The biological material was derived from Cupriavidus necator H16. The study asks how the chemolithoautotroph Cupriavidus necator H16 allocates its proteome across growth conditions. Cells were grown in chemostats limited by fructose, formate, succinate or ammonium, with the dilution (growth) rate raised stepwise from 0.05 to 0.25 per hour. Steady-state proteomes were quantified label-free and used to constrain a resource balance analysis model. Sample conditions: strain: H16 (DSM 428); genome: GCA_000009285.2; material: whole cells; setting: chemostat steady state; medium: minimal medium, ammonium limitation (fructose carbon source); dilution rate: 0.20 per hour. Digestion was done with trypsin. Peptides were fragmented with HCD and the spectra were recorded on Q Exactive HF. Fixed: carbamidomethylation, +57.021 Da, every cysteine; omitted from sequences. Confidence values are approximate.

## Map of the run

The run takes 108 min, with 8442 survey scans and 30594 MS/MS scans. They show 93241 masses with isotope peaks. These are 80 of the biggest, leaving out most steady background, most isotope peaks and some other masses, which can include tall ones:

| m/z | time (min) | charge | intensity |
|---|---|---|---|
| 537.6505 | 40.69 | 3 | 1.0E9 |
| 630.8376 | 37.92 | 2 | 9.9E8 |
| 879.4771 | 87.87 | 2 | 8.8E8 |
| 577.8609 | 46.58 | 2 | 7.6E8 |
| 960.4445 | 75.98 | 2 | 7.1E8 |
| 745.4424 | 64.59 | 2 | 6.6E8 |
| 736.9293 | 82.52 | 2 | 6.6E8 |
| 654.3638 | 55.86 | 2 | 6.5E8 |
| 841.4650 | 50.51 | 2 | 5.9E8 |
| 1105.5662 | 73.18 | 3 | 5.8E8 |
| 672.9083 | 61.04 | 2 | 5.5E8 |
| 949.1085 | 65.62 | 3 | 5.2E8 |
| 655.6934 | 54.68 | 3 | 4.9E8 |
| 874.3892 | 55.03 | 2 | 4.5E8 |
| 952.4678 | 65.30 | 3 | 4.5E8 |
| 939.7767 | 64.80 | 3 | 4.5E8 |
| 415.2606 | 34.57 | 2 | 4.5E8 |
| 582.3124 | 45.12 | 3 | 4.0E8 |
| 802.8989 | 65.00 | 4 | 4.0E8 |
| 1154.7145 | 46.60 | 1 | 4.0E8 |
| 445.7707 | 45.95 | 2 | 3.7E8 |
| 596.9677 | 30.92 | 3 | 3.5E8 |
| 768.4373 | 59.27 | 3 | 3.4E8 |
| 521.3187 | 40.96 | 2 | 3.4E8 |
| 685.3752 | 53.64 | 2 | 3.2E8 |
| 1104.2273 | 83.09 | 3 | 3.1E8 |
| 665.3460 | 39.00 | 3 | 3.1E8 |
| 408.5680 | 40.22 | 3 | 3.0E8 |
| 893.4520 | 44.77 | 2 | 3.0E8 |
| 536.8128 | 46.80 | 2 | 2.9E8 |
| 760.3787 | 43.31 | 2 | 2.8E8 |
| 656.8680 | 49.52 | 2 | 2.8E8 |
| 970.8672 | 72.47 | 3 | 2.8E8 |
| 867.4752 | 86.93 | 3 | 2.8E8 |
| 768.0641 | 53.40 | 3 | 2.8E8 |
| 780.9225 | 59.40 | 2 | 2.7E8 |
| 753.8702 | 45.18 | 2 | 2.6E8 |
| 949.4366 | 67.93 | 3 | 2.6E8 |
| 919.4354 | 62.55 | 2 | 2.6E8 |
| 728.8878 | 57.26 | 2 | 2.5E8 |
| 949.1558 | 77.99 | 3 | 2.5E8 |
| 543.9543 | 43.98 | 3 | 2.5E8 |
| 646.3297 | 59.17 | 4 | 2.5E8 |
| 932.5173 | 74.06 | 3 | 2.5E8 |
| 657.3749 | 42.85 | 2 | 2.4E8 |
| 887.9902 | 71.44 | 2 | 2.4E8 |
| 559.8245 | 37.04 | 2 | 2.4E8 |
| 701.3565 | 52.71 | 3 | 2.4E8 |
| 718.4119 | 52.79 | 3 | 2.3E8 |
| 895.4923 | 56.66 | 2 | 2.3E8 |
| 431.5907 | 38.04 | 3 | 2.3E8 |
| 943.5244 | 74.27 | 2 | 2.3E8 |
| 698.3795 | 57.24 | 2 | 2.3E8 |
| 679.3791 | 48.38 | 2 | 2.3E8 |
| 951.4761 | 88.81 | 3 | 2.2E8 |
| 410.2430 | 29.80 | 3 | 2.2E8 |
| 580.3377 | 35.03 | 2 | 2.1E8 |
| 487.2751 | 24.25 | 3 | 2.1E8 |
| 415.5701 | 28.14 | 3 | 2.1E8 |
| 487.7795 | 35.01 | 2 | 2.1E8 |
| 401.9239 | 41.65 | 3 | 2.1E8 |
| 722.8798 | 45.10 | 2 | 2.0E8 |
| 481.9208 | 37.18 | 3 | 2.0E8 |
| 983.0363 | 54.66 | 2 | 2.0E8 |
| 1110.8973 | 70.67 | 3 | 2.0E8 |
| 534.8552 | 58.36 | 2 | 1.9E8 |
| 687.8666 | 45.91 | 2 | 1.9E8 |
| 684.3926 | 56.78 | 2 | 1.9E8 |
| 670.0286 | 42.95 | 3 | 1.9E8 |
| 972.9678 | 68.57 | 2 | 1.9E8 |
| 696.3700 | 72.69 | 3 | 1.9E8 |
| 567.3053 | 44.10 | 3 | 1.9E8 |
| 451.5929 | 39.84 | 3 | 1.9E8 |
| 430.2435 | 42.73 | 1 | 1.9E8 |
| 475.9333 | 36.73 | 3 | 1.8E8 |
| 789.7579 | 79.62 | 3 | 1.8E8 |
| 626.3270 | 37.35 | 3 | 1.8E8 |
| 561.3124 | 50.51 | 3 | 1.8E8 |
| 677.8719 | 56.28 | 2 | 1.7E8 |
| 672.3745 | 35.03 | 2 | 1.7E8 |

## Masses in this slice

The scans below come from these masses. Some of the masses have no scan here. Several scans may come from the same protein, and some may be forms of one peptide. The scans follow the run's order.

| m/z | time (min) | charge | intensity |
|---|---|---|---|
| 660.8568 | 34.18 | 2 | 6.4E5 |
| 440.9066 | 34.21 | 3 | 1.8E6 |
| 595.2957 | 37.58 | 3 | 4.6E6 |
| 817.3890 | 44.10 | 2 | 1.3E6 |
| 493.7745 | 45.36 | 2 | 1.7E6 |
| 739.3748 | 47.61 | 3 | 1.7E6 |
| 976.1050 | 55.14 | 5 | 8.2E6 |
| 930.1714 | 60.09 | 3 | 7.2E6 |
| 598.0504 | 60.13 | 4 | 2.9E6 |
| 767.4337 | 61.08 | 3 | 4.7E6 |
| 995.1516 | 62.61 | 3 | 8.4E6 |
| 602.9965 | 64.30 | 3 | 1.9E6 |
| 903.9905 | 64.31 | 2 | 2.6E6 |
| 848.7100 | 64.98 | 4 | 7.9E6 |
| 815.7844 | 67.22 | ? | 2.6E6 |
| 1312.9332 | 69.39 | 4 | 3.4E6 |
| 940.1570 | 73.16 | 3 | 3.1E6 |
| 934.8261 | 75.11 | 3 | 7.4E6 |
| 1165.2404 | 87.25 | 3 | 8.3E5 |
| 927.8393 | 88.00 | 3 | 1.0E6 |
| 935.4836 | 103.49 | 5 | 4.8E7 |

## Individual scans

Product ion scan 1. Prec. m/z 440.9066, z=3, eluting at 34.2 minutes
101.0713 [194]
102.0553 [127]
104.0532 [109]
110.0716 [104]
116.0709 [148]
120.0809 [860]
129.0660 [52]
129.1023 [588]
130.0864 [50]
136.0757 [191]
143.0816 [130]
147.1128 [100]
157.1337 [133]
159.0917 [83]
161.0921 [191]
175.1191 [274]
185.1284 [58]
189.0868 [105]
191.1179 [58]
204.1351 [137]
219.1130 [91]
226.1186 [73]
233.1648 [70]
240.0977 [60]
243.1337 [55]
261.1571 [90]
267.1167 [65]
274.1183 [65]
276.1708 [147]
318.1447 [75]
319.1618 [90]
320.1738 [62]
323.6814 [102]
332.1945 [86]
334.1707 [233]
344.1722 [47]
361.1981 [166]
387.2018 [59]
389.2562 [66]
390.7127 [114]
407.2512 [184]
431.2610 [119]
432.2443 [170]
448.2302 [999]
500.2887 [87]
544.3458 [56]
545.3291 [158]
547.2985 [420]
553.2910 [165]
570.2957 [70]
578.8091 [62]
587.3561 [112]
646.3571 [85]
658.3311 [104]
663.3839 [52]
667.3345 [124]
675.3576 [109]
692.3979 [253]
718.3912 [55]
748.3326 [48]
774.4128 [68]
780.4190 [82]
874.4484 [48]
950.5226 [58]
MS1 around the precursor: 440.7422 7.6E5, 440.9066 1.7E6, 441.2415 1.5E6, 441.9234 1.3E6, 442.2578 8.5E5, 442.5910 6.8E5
Interpretation: FKIEQQVSWR, secure, 99%
From: ABC transporter substrate-binding protein (H16_A2642, Q0K8E7)
Peaks accounted for: immonium Q (101.07); immonium E (102.06); immonium F (120.08); immonium W (159.09); y1 (175.12); int(IE) (243.13); int(SW) (274.12); b2 (276.17); b5²⁺ (323.68); y2-NH3 (344.17); y2 (361.20); b3 (389.26); y3 (448.23); b4-H2O (500.29); y4 (547.30); y9-NH3²⁺ (578.81); b5 (646.36); y5-NH3 (658.33); y5 (675.36); b6 (774.41)

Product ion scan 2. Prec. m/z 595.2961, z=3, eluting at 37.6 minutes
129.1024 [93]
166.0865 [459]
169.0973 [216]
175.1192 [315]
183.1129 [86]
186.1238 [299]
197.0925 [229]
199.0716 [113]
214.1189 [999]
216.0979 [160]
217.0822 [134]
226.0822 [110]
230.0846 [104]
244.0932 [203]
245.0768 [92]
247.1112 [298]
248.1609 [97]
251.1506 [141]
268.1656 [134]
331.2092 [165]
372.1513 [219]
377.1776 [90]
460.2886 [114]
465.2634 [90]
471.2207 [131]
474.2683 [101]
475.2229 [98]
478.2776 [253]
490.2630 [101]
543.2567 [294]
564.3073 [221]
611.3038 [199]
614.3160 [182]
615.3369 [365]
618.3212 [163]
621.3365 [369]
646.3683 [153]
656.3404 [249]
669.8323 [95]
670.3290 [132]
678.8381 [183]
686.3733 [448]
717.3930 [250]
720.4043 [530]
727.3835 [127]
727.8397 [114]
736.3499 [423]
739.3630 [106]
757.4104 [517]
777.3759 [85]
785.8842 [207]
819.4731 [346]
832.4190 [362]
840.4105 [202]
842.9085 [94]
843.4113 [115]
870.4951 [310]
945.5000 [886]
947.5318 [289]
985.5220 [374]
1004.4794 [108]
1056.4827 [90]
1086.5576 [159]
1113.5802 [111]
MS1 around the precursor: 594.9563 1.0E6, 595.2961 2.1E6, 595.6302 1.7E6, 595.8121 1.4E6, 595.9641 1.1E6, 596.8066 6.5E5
Interpretation: VNVDENQDLAAHFGVR, secure, 99%
From: Thioredoxin (trxA, Q0K7Z7)
Peaks accounted for: y1 (175.12); a2 (186.12); b2-NH3 (197.09); b2 (214.12); int(EN-CO) (216.10); int(DE-CO) (217.08); int(EN-H2O) (226.08); int(EN) (244.09); int(DE) (245.08); y3 (331.21); int(ENQ) (372.15); int(NQDL) (471.22); y4 (478.28); y11²⁺ (614.32); y5 (615.34); y12-H2O²⁺ (669.83); y12-NH3²⁺ (670.33); y12²⁺ (678.84); y6 (686.37); y13-NH3²⁺ (727.84); y13²⁺ (736.35); y7 (757.41); y14-NH3²⁺ (777.38); y14²⁺ (785.88); y15²⁺ (842.91); y15²⁺+i (843.41); y8 (870.50); y9 (985.52); y10 (1113.58)
Probable second peptide in the scan: HLYEIASETQSEFTK, 3+, precursor 594.96. Ions: y2 (248.16); b2 (251.15); b4 (543.26); y5 (611.30); b5 (656.34); y6 (739.36); y7 (840.41); y9 (1056.48)

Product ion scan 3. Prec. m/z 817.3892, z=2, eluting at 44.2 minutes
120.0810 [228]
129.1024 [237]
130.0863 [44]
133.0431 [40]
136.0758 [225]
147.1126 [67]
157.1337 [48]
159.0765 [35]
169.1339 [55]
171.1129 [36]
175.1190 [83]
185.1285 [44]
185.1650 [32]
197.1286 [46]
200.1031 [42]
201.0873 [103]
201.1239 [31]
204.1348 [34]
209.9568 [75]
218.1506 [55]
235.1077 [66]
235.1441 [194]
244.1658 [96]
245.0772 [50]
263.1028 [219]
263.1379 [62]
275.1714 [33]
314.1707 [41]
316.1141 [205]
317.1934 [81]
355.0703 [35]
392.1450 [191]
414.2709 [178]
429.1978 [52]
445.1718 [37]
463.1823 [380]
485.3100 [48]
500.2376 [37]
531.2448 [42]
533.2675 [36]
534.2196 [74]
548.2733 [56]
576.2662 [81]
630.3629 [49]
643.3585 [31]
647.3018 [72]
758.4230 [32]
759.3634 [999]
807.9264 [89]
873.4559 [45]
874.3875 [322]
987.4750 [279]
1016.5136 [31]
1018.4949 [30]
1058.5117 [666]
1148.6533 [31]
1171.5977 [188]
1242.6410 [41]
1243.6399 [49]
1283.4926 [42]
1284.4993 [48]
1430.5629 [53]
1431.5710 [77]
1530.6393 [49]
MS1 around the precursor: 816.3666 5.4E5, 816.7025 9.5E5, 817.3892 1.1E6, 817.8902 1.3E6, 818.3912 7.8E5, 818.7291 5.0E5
Interpretation: FDEAIALDPETDAAR, secure, 99%
From: Thioredoxin (trxA, Q0K7Z7)
Peaks accounted for: immonium F (120.08); int(AI-CO) (157.13); y1 (175.12); int(AI) (185.13); int(EA) (201.09); a2 (235.11); int(DE) (245.08); b2 (263.10); int(EAI) (314.17); int(DEA) (316.11); y3 (317.19); b3 (392.15); int(DEAI) (429.20); b4-H2O (445.17); b4 (463.18); y5 (533.27); a5 (548.27); b5 (576.27); b6 (647.30); y7 (759.36); y8 (874.39); y9 (987.48); y10 (1058.51); y11 (1171.60); y12 (1242.64); y12+i (1243.64)

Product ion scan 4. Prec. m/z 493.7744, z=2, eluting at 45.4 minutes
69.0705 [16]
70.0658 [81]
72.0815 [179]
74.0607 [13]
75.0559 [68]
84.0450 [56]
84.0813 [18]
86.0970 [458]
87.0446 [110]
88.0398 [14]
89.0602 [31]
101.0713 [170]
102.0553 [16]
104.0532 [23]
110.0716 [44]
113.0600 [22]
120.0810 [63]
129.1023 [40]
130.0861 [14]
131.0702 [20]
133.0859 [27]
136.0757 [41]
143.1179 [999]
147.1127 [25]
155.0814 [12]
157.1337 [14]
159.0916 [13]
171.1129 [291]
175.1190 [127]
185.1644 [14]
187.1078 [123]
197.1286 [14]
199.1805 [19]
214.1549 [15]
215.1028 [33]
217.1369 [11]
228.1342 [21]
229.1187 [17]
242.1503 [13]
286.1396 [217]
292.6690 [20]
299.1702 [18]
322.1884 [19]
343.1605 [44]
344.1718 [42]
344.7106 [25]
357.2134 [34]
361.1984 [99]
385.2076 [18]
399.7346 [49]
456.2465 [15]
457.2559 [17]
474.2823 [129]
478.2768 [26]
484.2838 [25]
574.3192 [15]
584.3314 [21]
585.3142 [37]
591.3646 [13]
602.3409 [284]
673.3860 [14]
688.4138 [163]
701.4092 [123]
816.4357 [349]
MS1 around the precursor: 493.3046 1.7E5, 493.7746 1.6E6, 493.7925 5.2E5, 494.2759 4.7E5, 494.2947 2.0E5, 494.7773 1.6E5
Interpretation: GIDVQIWR, secure, 99%
From: Response regulator (H16_A0586, Q0KE37)
Peaks accounted for: immonium V (72.08); immonium Q-NH3 (84.05); immonium L/I (86.10); immonium D (88.04); immonium Q (101.07); a2 (143.12); immonium W (159.09); b2 (171.11); y1 (175.12); int(DV-CO) (187.11); int(QI-CO) (214.15); int(DV) (215.10); int(VQ) (228.13); int(ID) (229.12); int(QI) (242.15); b3 (286.14); int(DVQ) (343.16); y2-NH3 (344.17); a4 (357.21); y2 (361.20); b4 (385.21); int(IDVQ) (456.25); y3-NH3 (457.26); y3 (474.28); y4-H2O (584.33); y4-NH3 (585.31); y4 (602.34); y5 (701.41); y6 (816.44)

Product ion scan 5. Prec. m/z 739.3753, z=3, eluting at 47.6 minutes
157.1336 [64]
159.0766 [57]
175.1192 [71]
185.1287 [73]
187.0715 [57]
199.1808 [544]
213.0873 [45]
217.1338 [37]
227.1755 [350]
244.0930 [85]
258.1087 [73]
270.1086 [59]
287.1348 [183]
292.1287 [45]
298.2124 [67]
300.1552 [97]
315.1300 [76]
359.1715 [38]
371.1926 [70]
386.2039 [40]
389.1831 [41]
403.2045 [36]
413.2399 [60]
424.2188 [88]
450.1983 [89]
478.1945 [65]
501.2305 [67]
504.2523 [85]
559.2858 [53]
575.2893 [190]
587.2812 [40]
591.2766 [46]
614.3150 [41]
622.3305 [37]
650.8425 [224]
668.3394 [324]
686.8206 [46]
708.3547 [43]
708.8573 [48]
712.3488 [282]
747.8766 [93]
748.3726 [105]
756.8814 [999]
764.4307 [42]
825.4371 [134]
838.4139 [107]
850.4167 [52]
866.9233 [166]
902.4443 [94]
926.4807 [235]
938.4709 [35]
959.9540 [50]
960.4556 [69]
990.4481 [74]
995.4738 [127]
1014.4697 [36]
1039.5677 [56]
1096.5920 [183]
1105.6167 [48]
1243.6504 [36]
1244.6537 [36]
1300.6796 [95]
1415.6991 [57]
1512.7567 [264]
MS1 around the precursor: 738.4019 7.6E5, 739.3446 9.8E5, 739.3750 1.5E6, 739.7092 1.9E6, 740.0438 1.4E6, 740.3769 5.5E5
Interpretation: LLADAGYPDGFGLTLHATNNR, secure, 99%
From: ABC transporter substrate-binding protein (H16_A2642, Q0K8E7)
Peaks accounted for: int(LA-CO) (157.13); int(AD-CO) (159.08); y1 (175.12); int(LA) (185.13); int(AD) (187.07); a2 (199.18); int(PD) (213.09); b2 (227.18); int(DAG) (244.09); int(ADA) (258.11); int(PDG) (270.11); int(ATN) (287.13); int(AGY) (292.13); b3 (298.21); int(LAD) (300.16); int(ADAG) (315.13); int(LADA) (371.19); int(AGYP) (389.18); y3 (403.20); b4 (413.24); y4 (504.25); y5 (575.29); int(PDGFGL) (587.28); y11²⁺ (622.33); y12²⁺ (650.84); y13²⁺ (708.35); y13²⁺+i (708.86); y6 (712.35); y14-H2O²⁺ (747.88); y14-NH3²⁺ (748.37); y14²⁺ (756.88); y7 (825.44); y15²⁺ (838.41); y16²⁺ (866.92); y17²⁺ (902.44); y8 (926.48); y18²⁺ (959.95); y18²⁺+i (960.46); y19²⁺ (995.47); y9 (1039.57); y10 (1096.59); y11 (1243.65); y11+i (1244.65); y12 (1300.68); y13 (1415.70); y14 (1512.76)

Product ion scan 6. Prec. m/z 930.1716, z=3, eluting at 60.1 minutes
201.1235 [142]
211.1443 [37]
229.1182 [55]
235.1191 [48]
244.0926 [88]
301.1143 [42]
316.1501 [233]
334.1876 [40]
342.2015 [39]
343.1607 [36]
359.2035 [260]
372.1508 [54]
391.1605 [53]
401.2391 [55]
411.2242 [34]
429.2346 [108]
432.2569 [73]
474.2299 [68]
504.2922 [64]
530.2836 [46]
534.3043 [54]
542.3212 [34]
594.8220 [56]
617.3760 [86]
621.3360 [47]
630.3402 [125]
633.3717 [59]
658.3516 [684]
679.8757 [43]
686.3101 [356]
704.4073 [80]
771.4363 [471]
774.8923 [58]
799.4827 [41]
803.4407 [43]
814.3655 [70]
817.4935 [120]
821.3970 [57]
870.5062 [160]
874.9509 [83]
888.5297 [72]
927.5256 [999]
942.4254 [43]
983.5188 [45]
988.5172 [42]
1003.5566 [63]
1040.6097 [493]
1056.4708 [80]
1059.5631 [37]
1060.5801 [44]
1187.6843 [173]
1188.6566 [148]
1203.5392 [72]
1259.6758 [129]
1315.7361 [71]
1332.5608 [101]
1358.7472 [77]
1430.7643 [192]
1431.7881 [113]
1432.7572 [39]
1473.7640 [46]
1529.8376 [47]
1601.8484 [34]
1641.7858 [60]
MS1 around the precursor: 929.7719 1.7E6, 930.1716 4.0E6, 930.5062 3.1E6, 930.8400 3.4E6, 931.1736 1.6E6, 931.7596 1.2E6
Interpretation: SIPHVVAIADGQAVDQFIGVLPESGLR, secure, 99%
From: Thioredoxin (trxA, Q0K7Z7)
Peaks accounted for: b2 (201.12); int(IP) (211.14); int(PH) (235.12); int(DQ) (244.09); int(DGQ) (301.11); int(PHV) (334.19); int(VDQ) (343.16); int(ADGQ) (372.15); int(DQF) (391.16); y4 (432.26); int(PHVVA) (504.29); b5 (534.30); b12²⁺ (594.82); int(PHVVAI) (617.38); b13-H2O²⁺ (621.34); b13²⁺ (630.34); b6 (633.37); y6 (658.35); b14²⁺ (679.88); b7 (704.41); y7 (771.44); b8-H2O (799.48); b8 (817.49); y8 (870.51); b17²⁺ (874.95); b9 (888.53); y9 (927.53); b10 (1003.56); y10 (1040.61); b11 (1060.58); y11 (1187.68); b13 (1259.68); y12 (1315.74); b14 (1358.75); y13 (1430.76); b15 (1473.76); y14 (1529.84)

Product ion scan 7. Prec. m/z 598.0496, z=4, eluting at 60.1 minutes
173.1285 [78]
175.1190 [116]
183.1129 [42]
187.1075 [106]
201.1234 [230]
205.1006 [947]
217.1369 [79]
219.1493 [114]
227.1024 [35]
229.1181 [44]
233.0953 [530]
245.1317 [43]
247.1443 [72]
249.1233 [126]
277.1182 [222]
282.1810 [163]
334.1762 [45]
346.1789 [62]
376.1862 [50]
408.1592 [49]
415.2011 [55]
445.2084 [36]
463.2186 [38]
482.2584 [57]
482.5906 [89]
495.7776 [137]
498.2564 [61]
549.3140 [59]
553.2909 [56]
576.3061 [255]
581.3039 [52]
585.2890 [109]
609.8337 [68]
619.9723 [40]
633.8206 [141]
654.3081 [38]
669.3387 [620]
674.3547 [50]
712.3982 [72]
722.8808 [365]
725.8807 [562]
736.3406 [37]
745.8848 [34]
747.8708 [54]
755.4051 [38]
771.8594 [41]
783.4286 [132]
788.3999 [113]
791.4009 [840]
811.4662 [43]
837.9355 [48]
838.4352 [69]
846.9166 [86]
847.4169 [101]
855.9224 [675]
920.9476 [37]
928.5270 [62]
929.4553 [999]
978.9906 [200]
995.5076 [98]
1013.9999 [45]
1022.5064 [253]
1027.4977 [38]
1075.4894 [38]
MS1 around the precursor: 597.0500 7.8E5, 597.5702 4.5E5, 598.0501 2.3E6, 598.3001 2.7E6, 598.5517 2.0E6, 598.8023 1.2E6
Interpretation: TMLSVFEMLADRPDVVSHWR, secure, 99%
From: Thioredoxin (trxA, Q0K7Z7)
Peaks accounted for: int(LS-CO) (173.13); y1 (175.12); int(LS-H2O) (183.11); int(SV) (187.11); int(LS) (201.12); a2 (205.10); int(ML-CO) (217.14); int(VF-CO) (219.15); b2 (233.10); int(ML) (245.13); int(VF) (247.14); int(FE-CO) (249.12); int(FE) (277.12); int(SVF) (334.18); b3 (346.18); int(VFE) (376.19); int(FEM) (408.16); b4-H2O (415.20); int(EMLA) (445.21); int(SVFE) (463.22); y3 (498.26); y9²⁺ (576.31); y4 (585.29); y15³⁺ (619.97); y10²⁺ (633.82); y11²⁺ (669.34); y12²⁺ (725.88); y6 (783.43); y13²⁺ (791.40); y14-H2O²⁺ (846.92); y14-NH3²⁺ (847.42); y14²⁺ (855.92); y15-NH3²⁺ (920.95); y15²⁺ (929.46); y16²⁺ (978.99); y8 (995.51); y17-NH3²⁺ (1014.00); y17²⁺ (1022.51)

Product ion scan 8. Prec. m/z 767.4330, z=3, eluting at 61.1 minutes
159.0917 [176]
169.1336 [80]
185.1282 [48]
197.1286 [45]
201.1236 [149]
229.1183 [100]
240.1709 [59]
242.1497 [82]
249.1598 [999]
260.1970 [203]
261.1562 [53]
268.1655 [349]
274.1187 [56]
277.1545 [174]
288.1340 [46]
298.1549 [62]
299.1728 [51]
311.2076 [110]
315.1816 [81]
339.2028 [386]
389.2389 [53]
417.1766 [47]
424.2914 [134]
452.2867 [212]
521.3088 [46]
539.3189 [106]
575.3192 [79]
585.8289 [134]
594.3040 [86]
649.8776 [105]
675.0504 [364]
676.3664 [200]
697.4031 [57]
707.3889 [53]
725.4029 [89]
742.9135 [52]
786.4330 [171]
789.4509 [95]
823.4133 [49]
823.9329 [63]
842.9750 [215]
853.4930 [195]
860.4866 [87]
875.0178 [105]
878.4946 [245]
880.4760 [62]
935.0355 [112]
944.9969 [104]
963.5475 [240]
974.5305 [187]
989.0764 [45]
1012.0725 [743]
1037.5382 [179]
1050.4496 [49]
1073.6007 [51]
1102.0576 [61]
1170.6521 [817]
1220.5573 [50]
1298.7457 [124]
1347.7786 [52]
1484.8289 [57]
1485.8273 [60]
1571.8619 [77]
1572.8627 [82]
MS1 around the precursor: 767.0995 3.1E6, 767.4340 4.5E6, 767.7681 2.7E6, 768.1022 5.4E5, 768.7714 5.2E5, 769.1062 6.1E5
Interpretation: YIPGLALSWKPVNAITWEIK at M+1, secure, 99%
From: ABC transporter substrate-binding protein (H16_A2642, Q0K8E7)
Peaks accounted for: immonium W (159.09); int(PV-CO) (169.13); int(LA) (185.13); int(PV) (197.13); int(LS) (201.12); int(GLA) (242.15); a2 (249.16); y2 (260.20); int(IPG) (268.17); int(SW) (274.12); b2 (277.15); int(TW) (288.13); int(NAI) (299.17); int(WK) (315.18); int(PGLA) (339.20); y3 (389.24); int(TWE) (417.18); int(PGLAL) (452.29); int(PGLALS) (539.32); y4 (575.32); y10²⁺ (585.83); y11²⁺ (649.88); y18³⁺ (675.05); y5 (676.37); y12²⁺ (742.91); y13²⁺ (786.43); y6 (789.45); y14²⁺ (842.98); y7 (860.49); y15²⁺ (878.49); y16²⁺ (935.04); y17²⁺ (963.55); y8 (974.53); y18²⁺ (1012.07); y9 (1073.60); y10 (1170.65); y11 (1298.75); y12 (1484.83); y12+i (1485.83); y13 (1571.86); y13+i (1572.86)

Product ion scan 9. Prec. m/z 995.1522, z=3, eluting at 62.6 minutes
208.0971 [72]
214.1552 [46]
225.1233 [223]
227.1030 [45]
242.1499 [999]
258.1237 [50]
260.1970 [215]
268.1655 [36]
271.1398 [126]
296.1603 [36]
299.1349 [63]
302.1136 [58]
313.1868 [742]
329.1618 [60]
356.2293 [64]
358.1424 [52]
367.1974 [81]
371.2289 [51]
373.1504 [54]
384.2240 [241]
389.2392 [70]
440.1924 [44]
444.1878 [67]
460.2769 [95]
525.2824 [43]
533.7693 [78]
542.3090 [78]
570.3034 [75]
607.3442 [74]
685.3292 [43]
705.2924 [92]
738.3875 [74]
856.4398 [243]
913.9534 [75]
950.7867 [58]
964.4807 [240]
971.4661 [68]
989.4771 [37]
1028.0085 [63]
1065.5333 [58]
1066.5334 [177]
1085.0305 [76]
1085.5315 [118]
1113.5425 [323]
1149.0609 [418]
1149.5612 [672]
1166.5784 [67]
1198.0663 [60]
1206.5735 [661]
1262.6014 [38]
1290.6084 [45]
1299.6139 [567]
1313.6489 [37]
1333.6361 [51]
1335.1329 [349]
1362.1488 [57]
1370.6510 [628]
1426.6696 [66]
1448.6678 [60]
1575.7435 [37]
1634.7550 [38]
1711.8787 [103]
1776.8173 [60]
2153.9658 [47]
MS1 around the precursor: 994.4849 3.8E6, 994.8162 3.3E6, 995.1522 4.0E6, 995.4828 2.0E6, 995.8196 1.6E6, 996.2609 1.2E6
Interpretation: no reliable match

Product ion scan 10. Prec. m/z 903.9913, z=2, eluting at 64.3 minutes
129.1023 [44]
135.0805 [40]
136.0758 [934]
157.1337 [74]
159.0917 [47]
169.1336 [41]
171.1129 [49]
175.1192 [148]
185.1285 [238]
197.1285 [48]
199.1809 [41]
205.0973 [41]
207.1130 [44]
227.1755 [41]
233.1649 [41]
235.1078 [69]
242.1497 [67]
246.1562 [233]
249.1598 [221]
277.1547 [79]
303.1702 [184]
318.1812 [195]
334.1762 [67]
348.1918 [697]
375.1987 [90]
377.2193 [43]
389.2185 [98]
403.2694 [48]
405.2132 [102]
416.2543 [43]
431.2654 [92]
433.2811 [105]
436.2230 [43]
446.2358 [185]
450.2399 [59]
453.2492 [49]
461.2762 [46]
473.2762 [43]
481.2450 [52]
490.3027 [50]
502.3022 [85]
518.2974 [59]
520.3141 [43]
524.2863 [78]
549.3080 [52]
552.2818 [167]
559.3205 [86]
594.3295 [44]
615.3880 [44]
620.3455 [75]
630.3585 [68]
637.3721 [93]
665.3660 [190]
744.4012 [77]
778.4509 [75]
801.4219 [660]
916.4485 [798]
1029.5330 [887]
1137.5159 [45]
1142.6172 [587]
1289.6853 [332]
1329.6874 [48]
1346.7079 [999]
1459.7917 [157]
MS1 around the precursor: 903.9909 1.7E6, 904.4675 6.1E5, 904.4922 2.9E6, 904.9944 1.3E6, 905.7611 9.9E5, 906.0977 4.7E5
Interpretation: LAYIGFLLDGNAIAEAR, secure, 99%
From: Thioredoxin (trxA, Q0K7Z7)
Peaks accounted for: immonium Y (136.08); a2 (157.13); int(IG) (171.11); y1 (175.12); b2 (185.13); int(LL-CO) (199.18); int(GF) (205.10); int(AY-CO) (207.11); int(LL) (227.18); int(AY) (235.11); y2 (246.16); int(YI-CO) (249.16); int(YI) (277.15); int(IGF) (318.18); int(YIG) (334.18); b3 (348.19); y3 (375.20); int(AYIG) (405.21); int(IGFL) (431.27); a4 (433.28); y4 (446.24); b4 (461.28); int(YIGF) (481.25); a5 (490.30); b5 (518.30); y5 (559.32); y6 (630.36); a6 (637.37); b6 (665.37); y7 (744.40); b7 (778.45); y8 (801.42); y9 (916.45); y10 (1029.53); y11 (1142.62); y12 (1289.69); y13-NH3 (1329.69); y13 (1346.71); y14 (1459.79)

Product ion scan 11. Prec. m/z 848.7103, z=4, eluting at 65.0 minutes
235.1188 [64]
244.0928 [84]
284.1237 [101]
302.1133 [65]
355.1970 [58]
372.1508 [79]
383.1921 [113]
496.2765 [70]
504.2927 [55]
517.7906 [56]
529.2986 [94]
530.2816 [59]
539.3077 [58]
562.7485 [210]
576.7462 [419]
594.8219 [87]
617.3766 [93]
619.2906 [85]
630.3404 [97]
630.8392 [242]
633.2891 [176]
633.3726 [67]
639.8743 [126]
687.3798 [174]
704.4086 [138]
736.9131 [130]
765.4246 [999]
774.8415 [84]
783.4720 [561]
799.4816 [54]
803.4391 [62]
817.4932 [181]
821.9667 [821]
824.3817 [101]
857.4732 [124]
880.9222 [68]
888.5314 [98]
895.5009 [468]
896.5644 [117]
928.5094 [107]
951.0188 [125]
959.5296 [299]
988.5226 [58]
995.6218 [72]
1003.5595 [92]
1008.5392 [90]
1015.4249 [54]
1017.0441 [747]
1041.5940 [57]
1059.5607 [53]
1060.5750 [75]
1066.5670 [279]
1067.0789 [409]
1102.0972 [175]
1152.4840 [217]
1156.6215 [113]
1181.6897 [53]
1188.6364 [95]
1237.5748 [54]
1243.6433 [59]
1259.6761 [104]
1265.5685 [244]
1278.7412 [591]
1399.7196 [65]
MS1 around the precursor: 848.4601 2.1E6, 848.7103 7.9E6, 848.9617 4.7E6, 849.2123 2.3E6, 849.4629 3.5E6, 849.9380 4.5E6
Interpretation: SIPHVVAIADGQAVDQFIGVLPESGLREFLGR at M+1, secure, 99%
From: Thioredoxin (trxA, Q0K7Z7)
Peaks accounted for: int(PH) (235.12); int(DQ) (244.09); int(ADGQ) (372.15); int(PHVVA) (504.29); y9²⁺ (517.79); b12²⁺ (594.82); int(PHVVAI) (617.38); b13²⁺ (630.34); y11²⁺ (630.84); b6 (633.37); y12²⁺ (687.38); b7 (704.41); y13²⁺ (736.91); y14²⁺ (765.42); b8-H2O (799.48); b8 (817.49); y15²⁺ (821.97); b9 (888.53); y16²⁺ (895.50); y17-NH3²⁺ (951.02); y17²⁺ (959.53); b10 (1003.56); y18-NH3²⁺ (1008.54); y18²⁺ (1017.04); b11 (1060.58); y20²⁺ (1102.10); b12 (1188.64); y11-NH3 (1243.64); b13 (1259.68)

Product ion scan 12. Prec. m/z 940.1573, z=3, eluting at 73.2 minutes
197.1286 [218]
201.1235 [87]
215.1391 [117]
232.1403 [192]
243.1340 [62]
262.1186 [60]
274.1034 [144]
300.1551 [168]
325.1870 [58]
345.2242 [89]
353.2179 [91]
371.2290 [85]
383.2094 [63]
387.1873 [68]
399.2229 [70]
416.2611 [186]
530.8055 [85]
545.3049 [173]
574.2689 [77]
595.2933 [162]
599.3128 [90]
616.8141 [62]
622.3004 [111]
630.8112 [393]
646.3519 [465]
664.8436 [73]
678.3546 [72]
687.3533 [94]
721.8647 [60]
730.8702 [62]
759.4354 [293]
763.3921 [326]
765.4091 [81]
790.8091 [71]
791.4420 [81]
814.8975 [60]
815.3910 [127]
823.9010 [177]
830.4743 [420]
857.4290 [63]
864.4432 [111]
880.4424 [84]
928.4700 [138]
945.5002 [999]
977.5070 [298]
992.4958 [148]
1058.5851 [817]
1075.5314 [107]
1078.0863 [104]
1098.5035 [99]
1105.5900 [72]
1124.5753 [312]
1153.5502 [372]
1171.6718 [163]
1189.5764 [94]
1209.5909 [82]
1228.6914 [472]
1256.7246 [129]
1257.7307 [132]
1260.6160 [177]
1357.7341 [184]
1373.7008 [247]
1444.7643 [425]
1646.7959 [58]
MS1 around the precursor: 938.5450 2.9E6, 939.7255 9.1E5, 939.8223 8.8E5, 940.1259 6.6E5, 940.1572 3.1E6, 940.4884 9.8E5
Interpretation: LTM(+15.99)NRPQAFNALSEGLLDALTEALGR at M+1, secure, 99%
From: Enoyl-CoA hydratase domain-containing protein 3, mitochondrial (H16_A0810, Q0KDG4)
Peaks accounted for: b2-H2O (197.13); int(LS) (201.12); b2 (215.14); y2 (232.14); int(FN) (262.12); int(SEG) (274.10); int(EGL) (300.16); y3 (345.22); int(LSEG) (387.19); int(GLLD) (399.22); y4 (416.26); y5 (545.30); b10²⁺ (595.29); b11-NH3²⁺ (622.30); b11²⁺ (630.81); y6 (646.35); b12-H2O²⁺ (678.35); b12²⁺ (687.35); b13-H2O²⁺ (721.86); b13²⁺ (730.87); y7 (759.44); b15-H2O²⁺ (814.90); b15-NH3²⁺ (815.39); b15²⁺ (823.90); y8 (830.47); b7 (857.43); b16²⁺ (880.44); b8 (928.47); y9 (945.50); y10 (1058.59); b9 (1075.53); y11 (1171.67); b10 (1189.58); y12 (1228.69); b11 (1260.62); y13 (1357.73); b12 (1373.70); y14 (1444.76); b15 (1646.80)

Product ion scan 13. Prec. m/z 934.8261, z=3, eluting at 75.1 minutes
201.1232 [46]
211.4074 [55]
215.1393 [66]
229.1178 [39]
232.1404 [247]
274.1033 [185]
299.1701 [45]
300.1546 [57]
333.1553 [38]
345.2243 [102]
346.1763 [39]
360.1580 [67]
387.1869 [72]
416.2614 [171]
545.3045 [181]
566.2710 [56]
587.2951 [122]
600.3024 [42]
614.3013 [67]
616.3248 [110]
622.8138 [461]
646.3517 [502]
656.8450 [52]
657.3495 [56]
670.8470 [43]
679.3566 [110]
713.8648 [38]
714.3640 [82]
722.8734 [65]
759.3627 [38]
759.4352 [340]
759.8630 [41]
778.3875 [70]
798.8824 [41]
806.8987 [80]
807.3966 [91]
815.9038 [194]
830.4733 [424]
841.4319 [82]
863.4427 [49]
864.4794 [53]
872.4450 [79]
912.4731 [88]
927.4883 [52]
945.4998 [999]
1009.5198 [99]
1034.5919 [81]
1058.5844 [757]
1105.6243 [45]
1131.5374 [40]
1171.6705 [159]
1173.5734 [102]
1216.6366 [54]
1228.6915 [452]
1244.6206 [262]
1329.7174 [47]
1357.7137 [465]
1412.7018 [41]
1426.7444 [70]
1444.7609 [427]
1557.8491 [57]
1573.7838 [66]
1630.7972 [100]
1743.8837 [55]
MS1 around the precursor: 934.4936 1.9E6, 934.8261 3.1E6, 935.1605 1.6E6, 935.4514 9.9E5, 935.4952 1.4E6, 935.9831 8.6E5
Interpretation: LTMNRPQAFNALSEGLLDALTEALGR at M+1, secure, 99%
From: Enoyl-CoA hydratase domain-containing protein 3, mitochondrial (H16_A0810, Q0KDG4)
Peaks accounted for: int(LS) (201.12); b2 (215.14); int(LD) (229.12); y2 (232.14); int(SEG) (274.10); int(NAL) (299.17); b5-NH3²⁺ (300.15); int(AFN) (333.16); y3 (345.22); b3 (346.18); int(LSEG) (387.19); y4 (416.26); y5 (545.30); b10²⁺ (587.30); b11-NH3²⁺ (614.30); b5 (616.32); b11²⁺ (622.81); y6 (646.35); b12-NH3²⁺ (670.85); b12²⁺ (679.36); b13-H2O²⁺ (713.86); b13-NH3²⁺ (714.36); b13²⁺ (722.87); y7 (759.44); b14-H2O²⁺ (778.39); b15-H2O²⁺ (806.90); b15-NH3²⁺ (807.40); b15²⁺ (815.90); y8 (830.47); b7 (841.43); b16-H2O²⁺ (863.44); b16²⁺ (872.45); b8 (912.47); y9-H2O (927.49); y9 (945.50); y10 (1058.58); y11 (1171.67); b10 (1173.57); y12 (1228.69); b11 (1244.62); a12 (1329.72); b12 (1357.71); y15 (1557.85); b14 (1573.78); b15 (1630.80); b16 (1743.88)

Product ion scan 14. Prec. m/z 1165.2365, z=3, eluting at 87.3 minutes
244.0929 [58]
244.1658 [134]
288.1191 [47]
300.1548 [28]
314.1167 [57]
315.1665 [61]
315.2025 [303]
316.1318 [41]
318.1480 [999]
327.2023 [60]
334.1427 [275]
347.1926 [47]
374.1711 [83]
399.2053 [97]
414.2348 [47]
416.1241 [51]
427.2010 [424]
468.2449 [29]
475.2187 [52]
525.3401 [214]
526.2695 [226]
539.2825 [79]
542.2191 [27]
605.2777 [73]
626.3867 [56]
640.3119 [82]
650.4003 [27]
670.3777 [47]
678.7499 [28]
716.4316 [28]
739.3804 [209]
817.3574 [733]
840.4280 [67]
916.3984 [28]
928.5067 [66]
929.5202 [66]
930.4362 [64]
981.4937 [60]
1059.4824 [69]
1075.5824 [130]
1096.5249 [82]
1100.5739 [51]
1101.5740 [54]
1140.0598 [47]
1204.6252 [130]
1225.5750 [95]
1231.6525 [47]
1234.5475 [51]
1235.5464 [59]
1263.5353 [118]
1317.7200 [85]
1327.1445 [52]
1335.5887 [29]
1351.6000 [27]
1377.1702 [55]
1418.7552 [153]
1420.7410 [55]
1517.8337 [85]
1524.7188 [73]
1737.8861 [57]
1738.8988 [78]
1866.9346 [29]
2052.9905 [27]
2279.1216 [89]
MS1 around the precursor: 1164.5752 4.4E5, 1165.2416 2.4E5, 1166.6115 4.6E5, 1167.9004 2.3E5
Interpretation: unidentified

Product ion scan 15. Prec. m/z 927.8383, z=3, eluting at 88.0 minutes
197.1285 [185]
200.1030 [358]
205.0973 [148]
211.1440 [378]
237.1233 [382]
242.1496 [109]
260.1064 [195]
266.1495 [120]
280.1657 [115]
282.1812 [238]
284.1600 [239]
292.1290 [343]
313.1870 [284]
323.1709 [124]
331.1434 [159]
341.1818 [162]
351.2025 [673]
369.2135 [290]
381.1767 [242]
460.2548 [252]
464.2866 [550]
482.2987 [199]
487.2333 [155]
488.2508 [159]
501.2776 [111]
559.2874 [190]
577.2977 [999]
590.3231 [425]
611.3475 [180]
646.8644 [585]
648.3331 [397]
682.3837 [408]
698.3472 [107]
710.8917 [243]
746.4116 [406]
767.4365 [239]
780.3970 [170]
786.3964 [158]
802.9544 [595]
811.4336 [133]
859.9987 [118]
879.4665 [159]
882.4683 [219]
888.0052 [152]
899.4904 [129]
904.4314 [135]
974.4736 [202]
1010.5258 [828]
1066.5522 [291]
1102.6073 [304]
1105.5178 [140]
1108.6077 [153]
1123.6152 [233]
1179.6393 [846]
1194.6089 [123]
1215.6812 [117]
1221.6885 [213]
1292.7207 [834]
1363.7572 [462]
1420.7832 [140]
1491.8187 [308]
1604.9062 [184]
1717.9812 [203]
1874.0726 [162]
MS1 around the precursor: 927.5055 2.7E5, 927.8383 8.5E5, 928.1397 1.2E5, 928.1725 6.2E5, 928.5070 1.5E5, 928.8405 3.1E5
Interpretation: none found

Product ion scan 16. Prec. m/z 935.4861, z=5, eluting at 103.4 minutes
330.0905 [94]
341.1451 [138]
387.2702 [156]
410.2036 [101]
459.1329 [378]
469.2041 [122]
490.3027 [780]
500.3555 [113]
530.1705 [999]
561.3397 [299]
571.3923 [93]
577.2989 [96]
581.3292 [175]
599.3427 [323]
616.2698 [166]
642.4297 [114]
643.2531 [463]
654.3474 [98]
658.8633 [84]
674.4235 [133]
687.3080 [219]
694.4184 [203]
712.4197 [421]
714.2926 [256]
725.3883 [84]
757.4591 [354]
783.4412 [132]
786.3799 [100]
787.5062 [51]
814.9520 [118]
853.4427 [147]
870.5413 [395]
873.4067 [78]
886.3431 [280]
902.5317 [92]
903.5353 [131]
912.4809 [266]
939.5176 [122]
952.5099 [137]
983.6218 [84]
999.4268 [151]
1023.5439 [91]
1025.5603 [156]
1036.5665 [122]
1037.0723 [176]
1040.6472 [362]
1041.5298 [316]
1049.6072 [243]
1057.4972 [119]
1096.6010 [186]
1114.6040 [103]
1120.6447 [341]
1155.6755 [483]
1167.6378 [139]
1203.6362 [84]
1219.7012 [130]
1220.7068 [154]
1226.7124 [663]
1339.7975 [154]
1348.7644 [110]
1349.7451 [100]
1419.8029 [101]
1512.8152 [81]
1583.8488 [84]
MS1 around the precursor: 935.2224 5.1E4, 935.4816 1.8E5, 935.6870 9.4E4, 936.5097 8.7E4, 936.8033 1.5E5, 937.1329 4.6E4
Interpretation: not identified

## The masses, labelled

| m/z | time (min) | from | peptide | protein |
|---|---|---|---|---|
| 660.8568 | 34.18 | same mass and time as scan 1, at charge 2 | FKIEQQVSWR | ABC transporter substrate-binding protein (Q0K8E7) |
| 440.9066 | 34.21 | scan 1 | FKIEQQVSWR | ABC transporter substrate-binding protein (Q0K8E7) |
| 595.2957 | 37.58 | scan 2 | VNVDENQDLAAHFGVR | trxA |
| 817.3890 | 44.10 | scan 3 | FDEAIALDPETDAAR | trxA |
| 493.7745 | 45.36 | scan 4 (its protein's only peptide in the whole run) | GIDVQIWR | Response regulator (Q0KE37) (rests on one peptide) |
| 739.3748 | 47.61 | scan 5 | LLADAGYPDGFGLTLHATNNR | ABC transporter substrate-binding protein (Q0K8E7) |
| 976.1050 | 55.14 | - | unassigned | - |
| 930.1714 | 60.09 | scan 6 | SIPHVVAIADGQAVDQFIGVLPESGLR | trxA |
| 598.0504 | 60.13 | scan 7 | TMLSVFEMLADRPDVVSHWR | trxA |
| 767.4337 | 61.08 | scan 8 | YIPGLALSWKPVNAITWEIK at M+1 | ABC transporter substrate-binding protein (Q0K8E7) |
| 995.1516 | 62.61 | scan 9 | unassigned | - |
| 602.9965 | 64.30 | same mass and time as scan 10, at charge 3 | LAYIGFLLDGNAIAEAR | trxA |
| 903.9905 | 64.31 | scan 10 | LAYIGFLLDGNAIAEAR | trxA |
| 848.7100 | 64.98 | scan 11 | SIPHVVAIADGQAVDQFIGVLPESGLREFLGR at M+1 | trxA |
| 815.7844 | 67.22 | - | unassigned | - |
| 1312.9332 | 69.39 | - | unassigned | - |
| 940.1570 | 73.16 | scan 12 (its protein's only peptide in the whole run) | LTM(+15.99)NRPQAFNALSEGLLDALTEALGR at M+1 | Enoyl-CoA hydratase domain-containing protein 3, mitochondrial (Q0KDG4) (rests on one peptide) |
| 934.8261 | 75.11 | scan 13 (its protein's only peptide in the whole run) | LTMNRPQAFNALSEGLLDALTEALGR at M+1 | Enoyl-CoA hydratase domain-containing protein 3, mitochondrial (Q0KDG4) (rests on one peptide) |
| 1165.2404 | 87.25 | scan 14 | unassigned | - |
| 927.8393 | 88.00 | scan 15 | unassigned | - |
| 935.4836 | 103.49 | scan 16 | unassigned | - |

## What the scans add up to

- Scans 1, 5 and 8: 3 peptides of ABC transporter substrate-binding protein (H16_A2642, Q0K8E7). These scans cover residues 89-108, 277-286 and 372-392 of its 543 residues.
- Scans 2, 3, 6, 7, 10 and 11: 6 peptides of Thioredoxin (trxA, Q0K7Z7). These scans cover residues 57-104, 133-164 and 254-273 of its 281 residues.